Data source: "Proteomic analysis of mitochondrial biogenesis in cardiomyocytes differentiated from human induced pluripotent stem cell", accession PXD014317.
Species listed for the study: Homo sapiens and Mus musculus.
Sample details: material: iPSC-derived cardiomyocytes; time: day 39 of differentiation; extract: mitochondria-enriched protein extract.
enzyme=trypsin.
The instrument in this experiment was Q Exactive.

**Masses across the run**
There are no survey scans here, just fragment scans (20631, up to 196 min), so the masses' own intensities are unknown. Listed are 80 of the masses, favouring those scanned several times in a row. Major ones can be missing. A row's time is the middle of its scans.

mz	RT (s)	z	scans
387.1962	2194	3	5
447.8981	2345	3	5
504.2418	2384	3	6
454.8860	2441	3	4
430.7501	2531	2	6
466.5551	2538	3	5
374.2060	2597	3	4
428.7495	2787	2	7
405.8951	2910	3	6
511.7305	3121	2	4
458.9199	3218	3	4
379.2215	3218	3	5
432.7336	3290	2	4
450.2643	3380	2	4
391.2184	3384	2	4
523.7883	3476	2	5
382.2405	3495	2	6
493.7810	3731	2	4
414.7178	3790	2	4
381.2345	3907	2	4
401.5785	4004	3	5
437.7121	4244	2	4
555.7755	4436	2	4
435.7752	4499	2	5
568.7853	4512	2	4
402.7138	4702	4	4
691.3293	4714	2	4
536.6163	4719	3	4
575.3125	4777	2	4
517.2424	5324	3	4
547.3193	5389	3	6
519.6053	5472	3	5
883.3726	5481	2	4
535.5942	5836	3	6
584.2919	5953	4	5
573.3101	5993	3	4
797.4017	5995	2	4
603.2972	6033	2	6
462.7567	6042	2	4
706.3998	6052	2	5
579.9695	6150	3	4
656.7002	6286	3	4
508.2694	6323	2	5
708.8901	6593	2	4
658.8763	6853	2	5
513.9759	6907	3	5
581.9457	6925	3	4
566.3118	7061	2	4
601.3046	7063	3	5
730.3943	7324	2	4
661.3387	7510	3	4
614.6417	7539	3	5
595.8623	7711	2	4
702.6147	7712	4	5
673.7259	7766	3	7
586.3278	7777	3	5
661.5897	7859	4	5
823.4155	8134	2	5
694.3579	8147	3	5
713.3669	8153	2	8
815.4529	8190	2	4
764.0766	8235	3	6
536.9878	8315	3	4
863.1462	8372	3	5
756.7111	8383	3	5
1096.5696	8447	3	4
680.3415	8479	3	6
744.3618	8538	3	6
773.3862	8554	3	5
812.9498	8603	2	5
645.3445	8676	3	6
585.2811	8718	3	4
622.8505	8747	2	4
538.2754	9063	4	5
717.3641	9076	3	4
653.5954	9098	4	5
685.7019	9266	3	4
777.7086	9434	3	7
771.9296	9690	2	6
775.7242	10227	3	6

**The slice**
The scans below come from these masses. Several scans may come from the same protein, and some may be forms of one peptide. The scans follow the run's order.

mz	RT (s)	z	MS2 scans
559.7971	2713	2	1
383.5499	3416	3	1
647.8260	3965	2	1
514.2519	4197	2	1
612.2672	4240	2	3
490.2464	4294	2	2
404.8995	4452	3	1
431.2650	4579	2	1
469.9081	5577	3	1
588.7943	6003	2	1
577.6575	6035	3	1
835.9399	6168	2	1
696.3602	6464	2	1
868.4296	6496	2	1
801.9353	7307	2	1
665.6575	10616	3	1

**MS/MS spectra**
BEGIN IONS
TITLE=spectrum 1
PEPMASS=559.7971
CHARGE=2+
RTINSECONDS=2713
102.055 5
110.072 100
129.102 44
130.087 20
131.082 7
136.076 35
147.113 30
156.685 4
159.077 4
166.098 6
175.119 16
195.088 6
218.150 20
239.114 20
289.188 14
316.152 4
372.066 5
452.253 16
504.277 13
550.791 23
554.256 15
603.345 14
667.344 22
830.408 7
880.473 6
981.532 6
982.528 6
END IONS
Sequence: HTTDVIYAAK, 0.99
From: Catenin alpha-3 (CTNNA3, Q9UI47)
Fragment matches: {"110.07": "imm H", "129.10": "y1-H2O", "130.09": "y1-NH3", "136.08": "imm Y", "147.11": "y1", "218.15": "y2", "239.11": "b2", "289.19": "y3", "316.15": "internal TDV", "452.25": "y4", "550.79": "precursor-H2O²⁺", "554.26": "b5", "667.34": "b6", "830.41": "b7", "880.47": "y8", "981.53": "y9", "982.53": "y9 isotope"}

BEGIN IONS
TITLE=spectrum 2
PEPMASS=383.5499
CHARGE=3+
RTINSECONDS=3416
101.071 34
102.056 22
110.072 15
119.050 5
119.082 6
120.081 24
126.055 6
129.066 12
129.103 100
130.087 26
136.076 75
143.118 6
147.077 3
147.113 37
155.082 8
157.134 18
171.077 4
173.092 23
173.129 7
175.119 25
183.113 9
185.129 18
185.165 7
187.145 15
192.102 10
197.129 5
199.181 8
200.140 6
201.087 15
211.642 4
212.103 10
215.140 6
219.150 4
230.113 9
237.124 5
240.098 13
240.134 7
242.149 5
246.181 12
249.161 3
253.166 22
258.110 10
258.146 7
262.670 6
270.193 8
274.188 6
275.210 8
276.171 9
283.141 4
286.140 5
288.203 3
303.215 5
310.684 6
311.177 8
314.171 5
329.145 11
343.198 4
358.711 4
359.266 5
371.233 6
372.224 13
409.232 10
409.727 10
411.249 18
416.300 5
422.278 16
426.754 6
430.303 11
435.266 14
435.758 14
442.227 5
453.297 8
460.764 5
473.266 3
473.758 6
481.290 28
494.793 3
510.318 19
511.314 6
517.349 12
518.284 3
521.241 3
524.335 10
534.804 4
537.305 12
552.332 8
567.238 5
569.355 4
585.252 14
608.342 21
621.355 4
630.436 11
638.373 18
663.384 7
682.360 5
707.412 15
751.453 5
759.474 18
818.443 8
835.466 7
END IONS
Sequence: IAEQVADFKK, 0.99
From: Catenin alpha-3 (CTNNA3, Q9UI47)
Fragment matches: {"101.07": "imm Q", "102.06": "imm E", "120.08": "imm F", "129.10": "y1-H2O", "130.09": "y1-NH3", "147.11": "y1", "157.13": "a2", "185.13": "b2", "211.64": "y3²⁺", "275.21": "y2", "286.14": "internal VAD", "314.17": "b3", "329.15": "internal AEQ", "409.23": "y7-H2O²⁺", "409.73": "y7-NH3²⁺", "422.28": "y3", "442.23": "b4", "473.76": "y8-H2O²⁺", "518.28": "y9²⁺", "537.31": "y4", "608.34": "y5", "707.41": "y6", "818.44": "y7-NH3", "835.47": "y7"}

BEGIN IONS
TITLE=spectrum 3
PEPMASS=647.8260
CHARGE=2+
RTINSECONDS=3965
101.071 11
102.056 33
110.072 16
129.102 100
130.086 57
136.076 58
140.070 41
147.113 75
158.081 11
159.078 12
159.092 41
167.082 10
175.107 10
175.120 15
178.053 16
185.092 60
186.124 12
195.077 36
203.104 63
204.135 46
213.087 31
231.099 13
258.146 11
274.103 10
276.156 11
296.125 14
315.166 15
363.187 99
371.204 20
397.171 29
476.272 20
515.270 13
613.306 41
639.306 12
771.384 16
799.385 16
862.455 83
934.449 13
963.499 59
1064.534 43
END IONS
Sequence: TETTTEIRSEK, 0.90
From: Ankyrin-2 (ANK2, Q01484)
Fragment matches: {"102.06": "imm E", "129.10": "y1-H2O", "130.09": "y1-NH3", "147.11": "y1", "203.10": "a2", "213.09": "b2-H2O", "231.10": "b2", "258.15": "y2-H2O", "276.16": "y2", "363.19": "y3", "639.31": "precursor-NH3²⁺", "862.46": "y7", "963.50": "y8"}

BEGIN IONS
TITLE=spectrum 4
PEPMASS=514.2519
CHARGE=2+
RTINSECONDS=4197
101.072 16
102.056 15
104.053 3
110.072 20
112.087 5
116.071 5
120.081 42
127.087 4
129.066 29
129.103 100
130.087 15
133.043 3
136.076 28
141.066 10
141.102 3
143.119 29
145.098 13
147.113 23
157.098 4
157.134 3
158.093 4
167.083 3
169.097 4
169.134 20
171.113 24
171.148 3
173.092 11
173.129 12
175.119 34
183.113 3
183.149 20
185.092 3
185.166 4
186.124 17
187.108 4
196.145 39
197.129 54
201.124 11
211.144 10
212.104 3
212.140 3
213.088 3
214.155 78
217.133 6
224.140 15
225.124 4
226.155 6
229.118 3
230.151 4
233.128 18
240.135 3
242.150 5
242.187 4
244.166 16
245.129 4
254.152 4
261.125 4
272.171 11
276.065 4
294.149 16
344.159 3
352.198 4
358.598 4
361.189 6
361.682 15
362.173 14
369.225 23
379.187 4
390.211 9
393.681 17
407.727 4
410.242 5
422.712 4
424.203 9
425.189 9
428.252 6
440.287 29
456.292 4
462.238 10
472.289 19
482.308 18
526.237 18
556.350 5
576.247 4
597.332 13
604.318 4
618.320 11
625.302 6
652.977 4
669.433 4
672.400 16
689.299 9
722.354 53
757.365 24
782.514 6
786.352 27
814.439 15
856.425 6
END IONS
Sequence: QIPYTMM(ox)K, 0.95
From: Solute carrier family 25 member 3 (SLC25A3, Q00325)
Fragment matches: {"101.07": "a1", "104.05": "imm M", "129.10": "y1-H2O", "130.09": "y1-NH3", "136.08": "imm Y", "147.11": "y1", "214.16": "a2", "224.14": "b2-H2O", "225.12": "b2-NH3", "230.15": "y2-CH4SO", "242.15": "b2", "294.15": "y2", "344.16": "internal PYT-H2O", "361.19": "y3-CH4SO", "361.68": "y6-CH4SO²⁺", "362.17": "internal PYT", "393.68": "y6²⁺", "425.19": "y3", "462.24": "y4-CH4SO", "526.24": "y4", "625.30": "y5-CH4SO", "689.30": "y5", "722.35": "y6-CH4SO", "786.35": "y6"}

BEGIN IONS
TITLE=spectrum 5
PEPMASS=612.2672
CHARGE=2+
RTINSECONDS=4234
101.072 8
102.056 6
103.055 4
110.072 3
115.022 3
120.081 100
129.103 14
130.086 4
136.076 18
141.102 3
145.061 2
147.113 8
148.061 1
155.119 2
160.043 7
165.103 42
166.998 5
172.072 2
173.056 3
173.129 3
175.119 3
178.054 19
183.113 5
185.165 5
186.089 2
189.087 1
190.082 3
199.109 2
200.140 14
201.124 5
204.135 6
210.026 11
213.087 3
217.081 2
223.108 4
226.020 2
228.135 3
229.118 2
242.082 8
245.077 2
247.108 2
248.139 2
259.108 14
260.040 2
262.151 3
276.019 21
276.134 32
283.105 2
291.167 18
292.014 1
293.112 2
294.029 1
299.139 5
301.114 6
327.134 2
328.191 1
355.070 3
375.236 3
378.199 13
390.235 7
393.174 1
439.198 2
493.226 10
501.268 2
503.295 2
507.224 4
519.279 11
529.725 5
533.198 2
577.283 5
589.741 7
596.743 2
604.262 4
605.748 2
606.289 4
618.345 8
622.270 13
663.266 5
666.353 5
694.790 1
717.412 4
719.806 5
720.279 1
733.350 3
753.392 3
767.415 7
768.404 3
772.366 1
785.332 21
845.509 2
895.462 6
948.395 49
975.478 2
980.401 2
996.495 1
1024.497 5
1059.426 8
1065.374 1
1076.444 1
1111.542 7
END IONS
Sequence: FQYYEDSSGK, 0.99
From: Integrin beta-3 (ITGB3, P05106)
Fragment matches: {"101.07": "imm Q", "102.06": "imm E", "120.08": "imm F", "129.10": "y1-H2O", "130.09": "y1-NH3", "136.08": "imm Y", "145.06": "internal SG", "147.11": "y1", "204.14": "y2", "217.08": "internal ED-CO", "245.08": "internal ED", "248.14": "a2", "259.11": "b2-NH3", "276.13": "b2", "291.17": "y3", "293.11": "internal YE", "299.14": "internal YY-CO", "327.13": "internal YY", "378.20": "y4", "439.20": "b3", "493.23": "y5", "529.73": "y9-H2O²⁺", "604.26": "y6-H2O", "622.27": "y6", "785.33": "y7", "948.40": "y8", "1076.44": "y9"}

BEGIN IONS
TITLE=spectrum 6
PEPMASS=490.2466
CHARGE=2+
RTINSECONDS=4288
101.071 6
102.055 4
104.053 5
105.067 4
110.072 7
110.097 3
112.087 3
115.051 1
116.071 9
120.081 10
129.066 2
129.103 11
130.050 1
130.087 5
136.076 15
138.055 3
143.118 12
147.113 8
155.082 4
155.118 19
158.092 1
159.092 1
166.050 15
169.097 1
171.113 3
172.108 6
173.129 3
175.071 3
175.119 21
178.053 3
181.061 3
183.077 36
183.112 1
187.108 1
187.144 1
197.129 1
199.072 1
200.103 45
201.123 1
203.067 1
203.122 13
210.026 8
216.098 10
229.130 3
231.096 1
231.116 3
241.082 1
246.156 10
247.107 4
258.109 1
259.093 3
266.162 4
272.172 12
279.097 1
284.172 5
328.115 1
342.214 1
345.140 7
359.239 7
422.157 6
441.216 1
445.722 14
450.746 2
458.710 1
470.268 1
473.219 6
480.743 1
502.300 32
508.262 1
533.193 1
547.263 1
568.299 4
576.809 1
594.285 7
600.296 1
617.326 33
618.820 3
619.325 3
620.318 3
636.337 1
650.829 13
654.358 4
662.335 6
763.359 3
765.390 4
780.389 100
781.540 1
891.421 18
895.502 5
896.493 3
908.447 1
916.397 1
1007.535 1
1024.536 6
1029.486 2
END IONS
Sequence: AQYEEIAR, 0.99
From: Keratin, type II cytoskeletal 73 (KRT73, Q86Y46) (or a close relative), a common contaminant
Fragment matches: {"101.07": "imm Q", "102.06": "imm E", "112.09": "imm R-NH3", "136.08": "imm Y", "158.09": "y1-NH3", "172.11": "a2", "175.12": "y1", "183.08": "b2-NH3", "200.10": "b2", "229.13": "y2-NH3", "231.10": "internal EE-CO", "241.08": "internal EE-H2O", "246.16": "y2", "259.09": "internal EE", "342.21": "y3-NH3", "359.24": "y3", "422.16": "internal YEE", "445.72": "y7-H2O²⁺", "470.27": "y4-H2O", "600.30": "y5-NH3", "617.33": "y5", "763.36": "y6-NH3", "780.39": "y6", "891.42": "y7-NH3", "908.45": "y7"}

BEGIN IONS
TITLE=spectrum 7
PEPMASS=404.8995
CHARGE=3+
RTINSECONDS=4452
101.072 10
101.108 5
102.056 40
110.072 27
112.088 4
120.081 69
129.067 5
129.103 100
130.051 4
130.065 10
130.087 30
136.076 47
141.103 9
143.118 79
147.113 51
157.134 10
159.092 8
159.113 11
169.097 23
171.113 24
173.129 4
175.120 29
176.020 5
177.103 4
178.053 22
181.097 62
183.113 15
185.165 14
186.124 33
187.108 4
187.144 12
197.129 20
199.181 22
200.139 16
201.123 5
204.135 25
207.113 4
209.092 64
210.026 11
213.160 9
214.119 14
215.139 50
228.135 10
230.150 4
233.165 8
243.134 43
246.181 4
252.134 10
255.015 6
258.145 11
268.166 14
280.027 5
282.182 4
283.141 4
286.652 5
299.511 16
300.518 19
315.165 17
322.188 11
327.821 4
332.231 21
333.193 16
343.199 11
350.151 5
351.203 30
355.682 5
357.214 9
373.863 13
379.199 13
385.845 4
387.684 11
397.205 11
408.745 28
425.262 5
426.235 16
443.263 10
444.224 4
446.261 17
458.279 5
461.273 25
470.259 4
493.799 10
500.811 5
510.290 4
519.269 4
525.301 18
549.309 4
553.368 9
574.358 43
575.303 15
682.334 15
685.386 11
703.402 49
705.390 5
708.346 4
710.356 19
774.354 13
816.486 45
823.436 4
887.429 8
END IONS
Sequence: EPAVLELEGKK, 0.95
From: Adenylyl cyclase-associated protein 1 (CAP1, Q01518)
Fragment matches: {"101.11": "imm K", "102.06": "a1", "129.10": "y1-H2O", "130.09": "y1-NH3", "147.11": "y1", "209.09": "b2-H2O", "268.17": "internal PAV", "315.17": "internal EGK", "332.23": "y3", "343.20": "y6-H2O²⁺", "379.20": "b4-H2O", "397.21": "b4", "408.75": "y7²⁺", "443.26": "y4-H2O", "458.28": "y8²⁺", "461.27": "y4", "493.80": "y9²⁺", "510.29": "b5", "574.36": "y5", "685.39": "y6-H2O", "703.40": "y6", "816.49": "y7"}

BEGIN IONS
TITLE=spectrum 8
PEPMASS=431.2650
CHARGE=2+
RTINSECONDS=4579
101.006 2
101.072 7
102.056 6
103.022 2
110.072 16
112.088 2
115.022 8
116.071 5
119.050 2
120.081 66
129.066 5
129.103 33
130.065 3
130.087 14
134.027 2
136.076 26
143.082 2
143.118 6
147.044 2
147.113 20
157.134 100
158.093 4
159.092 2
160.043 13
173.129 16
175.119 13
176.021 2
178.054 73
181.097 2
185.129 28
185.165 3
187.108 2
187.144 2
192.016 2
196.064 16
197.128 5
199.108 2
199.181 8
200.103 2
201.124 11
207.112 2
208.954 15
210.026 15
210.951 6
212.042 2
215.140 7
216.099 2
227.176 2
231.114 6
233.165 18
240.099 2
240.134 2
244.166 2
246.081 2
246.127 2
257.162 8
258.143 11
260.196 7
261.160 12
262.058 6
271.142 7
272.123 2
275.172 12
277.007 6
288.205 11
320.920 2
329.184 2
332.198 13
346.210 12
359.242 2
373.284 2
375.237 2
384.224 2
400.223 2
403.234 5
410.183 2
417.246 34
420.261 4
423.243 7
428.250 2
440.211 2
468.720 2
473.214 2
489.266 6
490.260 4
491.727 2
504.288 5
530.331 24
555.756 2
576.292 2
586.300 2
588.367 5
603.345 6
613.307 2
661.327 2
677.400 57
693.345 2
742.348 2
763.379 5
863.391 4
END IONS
Sequence: AIFLAAQK, 0.99
From: Large ribosomal subunit protein uL11m (MRPL11, Q9Y3B7)
Fragment matches: {"101.07": "imm Q", "120.08": "imm F", "129.10": "y1-H2O", "130.09": "y1-NH3", "143.08": "internal AA", "147.11": "y1", "157.13": "a2", "185.13": "b2", "200.10": "internal AQ", "233.17": "internal IF-CO", "257.16": "y2-H2O", "258.14": "y2-NH3", "261.16": "internal IF", "271.14": "internal AAQ", "275.17": "y2", "329.18": "y3-NH3", "332.20": "b3", "346.21": "y3", "384.22": "internal LAAQ", "400.22": "y4-NH3", "403.23": "internal FLAA", "417.25": "y4", "530.33": "y5", "677.40": "y6"}

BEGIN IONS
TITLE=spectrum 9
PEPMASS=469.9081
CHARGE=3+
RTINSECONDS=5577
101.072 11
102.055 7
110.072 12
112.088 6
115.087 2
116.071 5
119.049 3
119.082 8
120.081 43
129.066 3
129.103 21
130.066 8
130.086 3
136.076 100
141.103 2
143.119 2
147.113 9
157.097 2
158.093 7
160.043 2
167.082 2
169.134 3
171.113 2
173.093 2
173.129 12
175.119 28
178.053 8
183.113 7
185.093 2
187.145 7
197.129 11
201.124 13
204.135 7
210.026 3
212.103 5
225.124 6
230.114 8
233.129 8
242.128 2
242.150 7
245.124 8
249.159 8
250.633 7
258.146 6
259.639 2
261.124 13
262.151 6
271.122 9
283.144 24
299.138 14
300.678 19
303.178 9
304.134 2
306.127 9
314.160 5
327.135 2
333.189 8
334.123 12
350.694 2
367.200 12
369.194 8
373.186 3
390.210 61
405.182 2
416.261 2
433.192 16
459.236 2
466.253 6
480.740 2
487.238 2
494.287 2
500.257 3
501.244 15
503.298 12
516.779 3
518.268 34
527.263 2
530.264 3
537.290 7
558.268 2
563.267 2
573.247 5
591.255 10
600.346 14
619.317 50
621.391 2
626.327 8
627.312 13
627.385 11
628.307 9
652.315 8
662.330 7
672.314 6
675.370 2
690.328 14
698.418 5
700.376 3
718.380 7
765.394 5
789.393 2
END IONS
Sequence: M(ox)WVTGVVTQGASR, 0.99
From: Lactadherin (MFGE8, Q08431)
Fragment matches: {"101.07": "imm Q", "112.09": "imm R-NH3", "158.09": "y1-NH3", "175.12": "y1", "245.12": "y2-NH3", "250.63": "y5-H2O²⁺", "258.15": "internal VTG", "259.64": "y5²⁺", "262.15": "y2", "306.13": "a2", "333.19": "y3", "334.12": "b2", "350.69": "y7-H2O²⁺", "369.19": "b3-CH4SO", "373.19": "y4-NH3", "390.21": "y4", "433.19": "b3", "500.26": "y5-H2O", "501.24": "y5-NH3", "518.27": "y5", "527.26": "b5-CH4SO", "563.27": "a5", "573.25": "b5-H2O", "591.26": "b5", "619.32": "y6", "626.33": "b6-CH4SO", "662.33": "a6", "672.31": "b6-H2O", "690.33": "b6", "700.38": "y7-H2O", "718.38": "y7", "789.39": "b7"}

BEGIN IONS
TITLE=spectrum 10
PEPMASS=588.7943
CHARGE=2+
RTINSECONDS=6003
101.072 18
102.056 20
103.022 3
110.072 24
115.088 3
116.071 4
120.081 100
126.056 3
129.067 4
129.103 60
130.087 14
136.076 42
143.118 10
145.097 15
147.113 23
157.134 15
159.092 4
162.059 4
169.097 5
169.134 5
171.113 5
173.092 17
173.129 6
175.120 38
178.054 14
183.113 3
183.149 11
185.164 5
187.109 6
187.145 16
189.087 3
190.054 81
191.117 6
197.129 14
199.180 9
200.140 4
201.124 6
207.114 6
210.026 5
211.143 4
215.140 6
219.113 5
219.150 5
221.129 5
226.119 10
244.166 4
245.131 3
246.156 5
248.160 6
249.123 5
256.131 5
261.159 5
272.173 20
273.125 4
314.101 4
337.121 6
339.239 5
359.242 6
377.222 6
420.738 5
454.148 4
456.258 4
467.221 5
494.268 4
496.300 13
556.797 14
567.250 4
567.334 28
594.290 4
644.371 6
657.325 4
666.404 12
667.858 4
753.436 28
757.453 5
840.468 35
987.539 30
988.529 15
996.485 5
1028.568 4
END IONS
Sequence: (ac)-M(ox)FSSVAHLAR, 0.99
From: Solute carrier family 25 member 3 (SLC25A3, Q00325)
Fragment matches: {"110.07": "imm H", "120.08": "imm F", "143.12": "internal VA-CO", "162.06": "a1", "169.10": "internal SV-H2O", "171.11": "internal VA", "175.12": "y1", "187.11": "internal SV", "190.05": "b1", "246.16": "y2", "273.13": "b2-CH4SO", "337.12": "b2", "359.24": "y3", "377.22": "y7²⁺", "420.74": "y8²⁺", "494.27": "y9²⁺", "496.30": "y4", "556.80": "precursor-CH4SO²⁺", "567.33": "y5", "666.40": "y6", "753.44": "y7", "840.47": "y8", "987.54": "y9"}

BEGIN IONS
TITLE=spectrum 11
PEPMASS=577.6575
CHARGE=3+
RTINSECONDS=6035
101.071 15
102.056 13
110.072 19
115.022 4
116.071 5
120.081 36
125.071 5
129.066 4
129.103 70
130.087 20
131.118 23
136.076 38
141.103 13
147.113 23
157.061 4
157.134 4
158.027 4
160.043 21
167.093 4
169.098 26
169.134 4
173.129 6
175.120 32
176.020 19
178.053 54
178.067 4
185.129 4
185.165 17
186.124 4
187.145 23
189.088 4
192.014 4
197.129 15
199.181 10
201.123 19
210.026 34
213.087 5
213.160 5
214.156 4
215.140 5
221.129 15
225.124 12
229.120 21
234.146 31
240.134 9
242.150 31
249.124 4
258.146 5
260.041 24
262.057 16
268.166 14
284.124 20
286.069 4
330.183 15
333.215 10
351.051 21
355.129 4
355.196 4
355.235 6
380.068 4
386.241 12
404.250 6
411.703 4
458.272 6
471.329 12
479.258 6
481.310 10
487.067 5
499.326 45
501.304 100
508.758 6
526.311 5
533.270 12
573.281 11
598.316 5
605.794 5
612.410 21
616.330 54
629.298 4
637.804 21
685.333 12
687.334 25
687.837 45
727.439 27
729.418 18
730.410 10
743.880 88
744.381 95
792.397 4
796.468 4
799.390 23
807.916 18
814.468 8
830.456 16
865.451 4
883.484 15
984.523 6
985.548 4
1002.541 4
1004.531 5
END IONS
Sequence: KGSLLIDSSTIDPAVSK, 0.99
From: 3-hydroxyisobutyrate dehydrogenase, mitochondrial (HIBADH, P31937)
Fragment matches: {"129.10": "y1-H2O", "130.09": "y1-NH3", "147.11": "y1", "169.10": "b2-NH3", "186.12": "b2", "234.15": "y2", "240.13": "internal GSL-H2O", "242.15": "y5-H2O²⁺", "258.15": "internal GSL", "268.17": "internal PAV", "284.12": "internal DPA", "333.22": "y3", "355.20": "internal PAVS", "386.24": "b4", "404.25": "y4", "471.33": "a5", "481.31": "b5-H2O", "499.33": "b5", "501.30": "y5", "598.32": "y6-H2O", "612.41": "b6", "616.33": "y6", "727.44": "b7", "729.42": "y7", "796.47": "b8-H2O", "814.47": "b8", "830.46": "y8", "883.48": "b9-H2O", "1002.54": "b10", "1004.53": "y10"}

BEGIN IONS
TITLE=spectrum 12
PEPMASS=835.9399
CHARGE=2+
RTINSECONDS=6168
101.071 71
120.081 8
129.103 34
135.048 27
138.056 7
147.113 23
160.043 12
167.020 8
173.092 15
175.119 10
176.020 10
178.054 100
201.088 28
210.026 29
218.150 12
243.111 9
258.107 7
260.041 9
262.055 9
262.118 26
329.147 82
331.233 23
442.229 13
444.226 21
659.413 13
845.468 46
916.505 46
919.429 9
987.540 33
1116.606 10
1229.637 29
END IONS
Sequence: AEQINQAAGEASAVLAK, 0.99
From: Stomatin-like protein 2, mitochondrial (STOML2, Q9UJZ1)
Fragment matches: {"101.07": "imm Q", "129.10": "y1-H2O", "147.11": "y1", "173.09": "a2", "201.09": "b2", "218.15": "y2", "243.11": "internal NQ", "258.11": "internal EQ", "329.15": "b3", "331.23": "y3", "442.23": "b4", "659.41": "y7", "845.47": "y9", "916.51": "y10", "987.54": "y11", "1229.64": "y13"}

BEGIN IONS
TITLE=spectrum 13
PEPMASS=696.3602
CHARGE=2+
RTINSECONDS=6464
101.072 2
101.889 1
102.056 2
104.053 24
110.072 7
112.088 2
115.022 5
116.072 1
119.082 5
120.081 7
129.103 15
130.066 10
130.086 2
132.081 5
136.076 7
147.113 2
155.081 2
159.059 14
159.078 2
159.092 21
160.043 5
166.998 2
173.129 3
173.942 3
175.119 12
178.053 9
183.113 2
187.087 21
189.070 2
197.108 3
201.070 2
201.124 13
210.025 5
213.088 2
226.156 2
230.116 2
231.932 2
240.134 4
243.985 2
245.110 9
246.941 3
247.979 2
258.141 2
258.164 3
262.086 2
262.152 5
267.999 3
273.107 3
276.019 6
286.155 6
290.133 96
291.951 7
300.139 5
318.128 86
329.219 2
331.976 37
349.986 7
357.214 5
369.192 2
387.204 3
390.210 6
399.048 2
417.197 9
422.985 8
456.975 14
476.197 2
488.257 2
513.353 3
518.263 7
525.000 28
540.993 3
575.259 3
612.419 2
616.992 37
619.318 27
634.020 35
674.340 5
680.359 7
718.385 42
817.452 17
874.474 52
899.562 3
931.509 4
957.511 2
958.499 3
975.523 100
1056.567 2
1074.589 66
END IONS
Compared with scan 9, the neutral mass is about 16.00 Da lighter. The peaks in common include scan 9's y1, y2, y4, y5, y6 and y7. Moved by the same mass: that scan's b2 to 318.13, b3 to 417.20, b5 to 575.26, b6 to 674.34.
Sequence: MWVTGVVTQGASR, 0.99
From: Lactadherin (MFGE8, Q08431)
Fragment matches: {"101.07": "imm Q", "104.05": "imm M", "112.09": "imm R-NH3", "159.08": "internal TG", "159.09": "imm W", "173.13": "internal VT-CO", "175.12": "y1", "183.11": "internal VT-H2O", "201.12": "internal VT", "230.12": "internal TQ", "262.15": "y2", "286.16": "internal WV", "290.13": "a2", "318.13": "b2", "357.21": "internal VTGV", "369.19": "internal WVT-H2O", "387.20": "internal WVT", "390.21": "y4", "417.20": "b3", "518.26": "y5", "575.26": "b5", "619.32": "y6", "674.34": "b6", "718.39": "y7", "817.45": "y8", "874.47": "y9", "957.51": "y10-H2O", "958.50": "y10-NH3", "975.52": "y10", "1074.59": "y11"}

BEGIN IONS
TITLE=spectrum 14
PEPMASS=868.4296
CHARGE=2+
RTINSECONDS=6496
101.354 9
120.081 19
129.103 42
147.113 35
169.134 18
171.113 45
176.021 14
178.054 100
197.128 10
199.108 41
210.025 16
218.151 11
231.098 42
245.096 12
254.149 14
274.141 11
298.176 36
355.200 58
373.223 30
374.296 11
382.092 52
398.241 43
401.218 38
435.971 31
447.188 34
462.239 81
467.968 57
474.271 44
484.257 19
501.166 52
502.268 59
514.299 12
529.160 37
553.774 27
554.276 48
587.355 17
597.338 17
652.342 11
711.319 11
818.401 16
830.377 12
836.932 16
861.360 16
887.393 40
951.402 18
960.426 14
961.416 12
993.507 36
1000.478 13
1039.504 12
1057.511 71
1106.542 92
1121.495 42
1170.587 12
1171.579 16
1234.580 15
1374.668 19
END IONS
Sequence: TPVGFIGLGNM(ox)GNPM(ox)AK, 0.99
From: 3-hydroxyisobutyrate dehydrogenase, mitochondrial (HIBADH, P31937)
Fragment matches: {"120.08": "imm F", "129.10": "y1-H2O", "147.11": "y1", "171.11": "a2", "199.11": "b2", "218.15": "y2", "254.15": "internal PVG", "298.18": "b3", "355.20": "b4", "398.24": "y4-CH4SO", "401.22": "internal PVGF", "462.24": "y4", "474.27": "a5", "484.26": "b5-H2O", "502.27": "b5", "597.34": "b6-H2O", "951.40": "y9", "1057.51": "y11-CH4SO", "1234.58": "y12"}

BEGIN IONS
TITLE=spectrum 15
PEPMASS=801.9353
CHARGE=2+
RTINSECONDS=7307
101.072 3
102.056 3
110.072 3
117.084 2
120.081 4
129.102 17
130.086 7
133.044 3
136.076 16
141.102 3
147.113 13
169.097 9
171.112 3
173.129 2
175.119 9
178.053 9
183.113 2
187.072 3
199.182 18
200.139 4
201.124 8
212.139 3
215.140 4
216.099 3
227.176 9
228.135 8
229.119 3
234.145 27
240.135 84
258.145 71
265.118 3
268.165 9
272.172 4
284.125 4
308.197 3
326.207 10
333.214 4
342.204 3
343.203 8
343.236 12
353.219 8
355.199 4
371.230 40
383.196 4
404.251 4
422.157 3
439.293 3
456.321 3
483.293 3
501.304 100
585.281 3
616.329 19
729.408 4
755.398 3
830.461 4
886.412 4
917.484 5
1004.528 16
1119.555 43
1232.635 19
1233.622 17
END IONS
Compared with scan 11, this peptide measures about 128.09 Da lighter. Recurring here: that scan's y2, y3, y4, y5, y6, y7, y8 and y10. Shifted by that mass: that scan's b4 to 258.15 (b3 here), b5 to 371.23 (b4 here).
Sequence: GSLLIDSSTIDPAVSK, 0.99
From: 3-hydroxyisobutyrate dehydrogenase, mitochondrial (HIBADH, P31937)
Fragment matches: {"129.10": "y1-H2O", "130.09": "y1-NH3", "141.10": "internal PA-CO", "147.11": "y1", "169.10": "internal PA", "171.11": "internal AV", "173.13": "internal SL-CO", "183.11": "internal SL-H2O", "199.18": "internal LL-CO", "201.12": "internal SL", "215.14": "internal TI", "227.18": "internal LL", "229.12": "internal ID", "234.15": "y2", "240.14": "b3-H2O", "258.15": "b3", "268.17": "internal PAV", "284.13": "internal DPA", "333.21": "y3", "342.20": "internal LID", "343.24": "a4", "353.22": "b4-H2O", "355.20": "internal PAVS", "371.23": "b4", "383.20": "internal DPAV", "404.25": "y4", "483.29": "y5-H2O", "501.30": "y5", "616.33": "y6", "729.41": "y7", "755.40": "b8-H2O", "830.46": "y8", "1004.53": "y10", "1119.56": "y11", "1232.64": "y12"}

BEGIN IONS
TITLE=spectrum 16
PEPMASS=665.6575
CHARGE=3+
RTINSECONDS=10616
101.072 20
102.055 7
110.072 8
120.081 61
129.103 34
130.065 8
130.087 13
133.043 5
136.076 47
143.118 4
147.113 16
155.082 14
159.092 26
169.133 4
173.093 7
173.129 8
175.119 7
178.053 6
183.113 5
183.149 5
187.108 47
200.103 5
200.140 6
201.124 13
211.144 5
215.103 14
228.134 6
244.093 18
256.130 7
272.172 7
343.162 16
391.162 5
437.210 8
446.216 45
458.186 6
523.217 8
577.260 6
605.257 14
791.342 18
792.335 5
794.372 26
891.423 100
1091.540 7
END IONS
Sequence: DVQDFWISLPGTLC(cam)SEK, 0.99
From: Glypican-1 (GPC1, P35052)
Fragment matches: {"101.07": "imm Q", "102.06": "imm E", "120.08": "imm F", "129.10": "y1-H2O", "130.09": "y1-NH3", "133.04": "imm C(cam)", "147.11": "y1", "155.08": "internal PG", "159.09": "imm W", "173.09": "y3-H2O²⁺", "173.13": "internal IS-CO", "183.11": "internal IS-H2O", "183.15": "internal LP-CO", "187.11": "a2", "200.14": "internal VQ-CO", "201.12": "internal IS", "211.14": "internal LP", "215.10": "b2", "228.13": "internal VQ", "244.09": "internal QD", "256.13": "internal PGT", "343.16": "b3", "391.16": "internal QDF", "437.21": "y8-H2O²⁺", "446.22": "y8²⁺", "458.19": "b4", "523.22": "y4", "577.26": "a5", "605.26": "b5", "791.34": "b6", "794.37": "y7", "891.42": "y8", "1091.54": "y10"}

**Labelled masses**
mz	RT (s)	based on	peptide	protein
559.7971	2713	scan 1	HTTDVIYAAK	CTNNA3
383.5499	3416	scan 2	IAEQVADFKK	CTNNA3
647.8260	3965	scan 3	TETTTEIRSEK	ANK2
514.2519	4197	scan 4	QIPYTMM(ox)K	SLC25A3
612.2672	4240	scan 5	FQYYEDSSGK	ITGB3
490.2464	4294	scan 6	AQYEEIAR	KRT73 (or a close relative), a contaminant
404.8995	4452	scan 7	EPAVLELEGKK	CAP1
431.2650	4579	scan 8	AIFLAAQK	MRPL11
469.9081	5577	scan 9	M(ox)WVTGVVTQGASR	MFGE8
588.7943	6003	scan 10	(ac)-M(ox)FSSVAHLAR	SLC25A3
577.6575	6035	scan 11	KGSLLIDSSTIDPAVSK	HIBADH
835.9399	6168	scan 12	AEQINQAAGEASAVLAK	STOML2
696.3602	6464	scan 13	MWVTGVVTQGASR	MFGE8
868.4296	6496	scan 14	TPVGFIGLGNM(ox)GNPM(ox)AK	HIBADH
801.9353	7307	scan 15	GSLLIDSSTIDPAVSK	HIBADH
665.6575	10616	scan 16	DVQDFWISLPGTLC(cam)SEK	GPC1

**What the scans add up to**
- Scans 1 and 2: 2 peptides of Catenin alpha-3 (CTNNA3, Q9UI47). These scans cover residues 673-682 and 727-736 of its 895 residues.
- Scans 4 and 10: 2 peptides of Solute carrier family 25 member 3 (SLC25A3, Q00325). These scans cover residues 1-10 and 227-234 of its 362 residues.
- Scans 11, 14 and 15: 3 peptides of 3-hydroxyisobutyrate dehydrogenase, mitochondrial (HIBADH, P31937). These scans cover residues 40-56 and 125-141 of its 336 residues.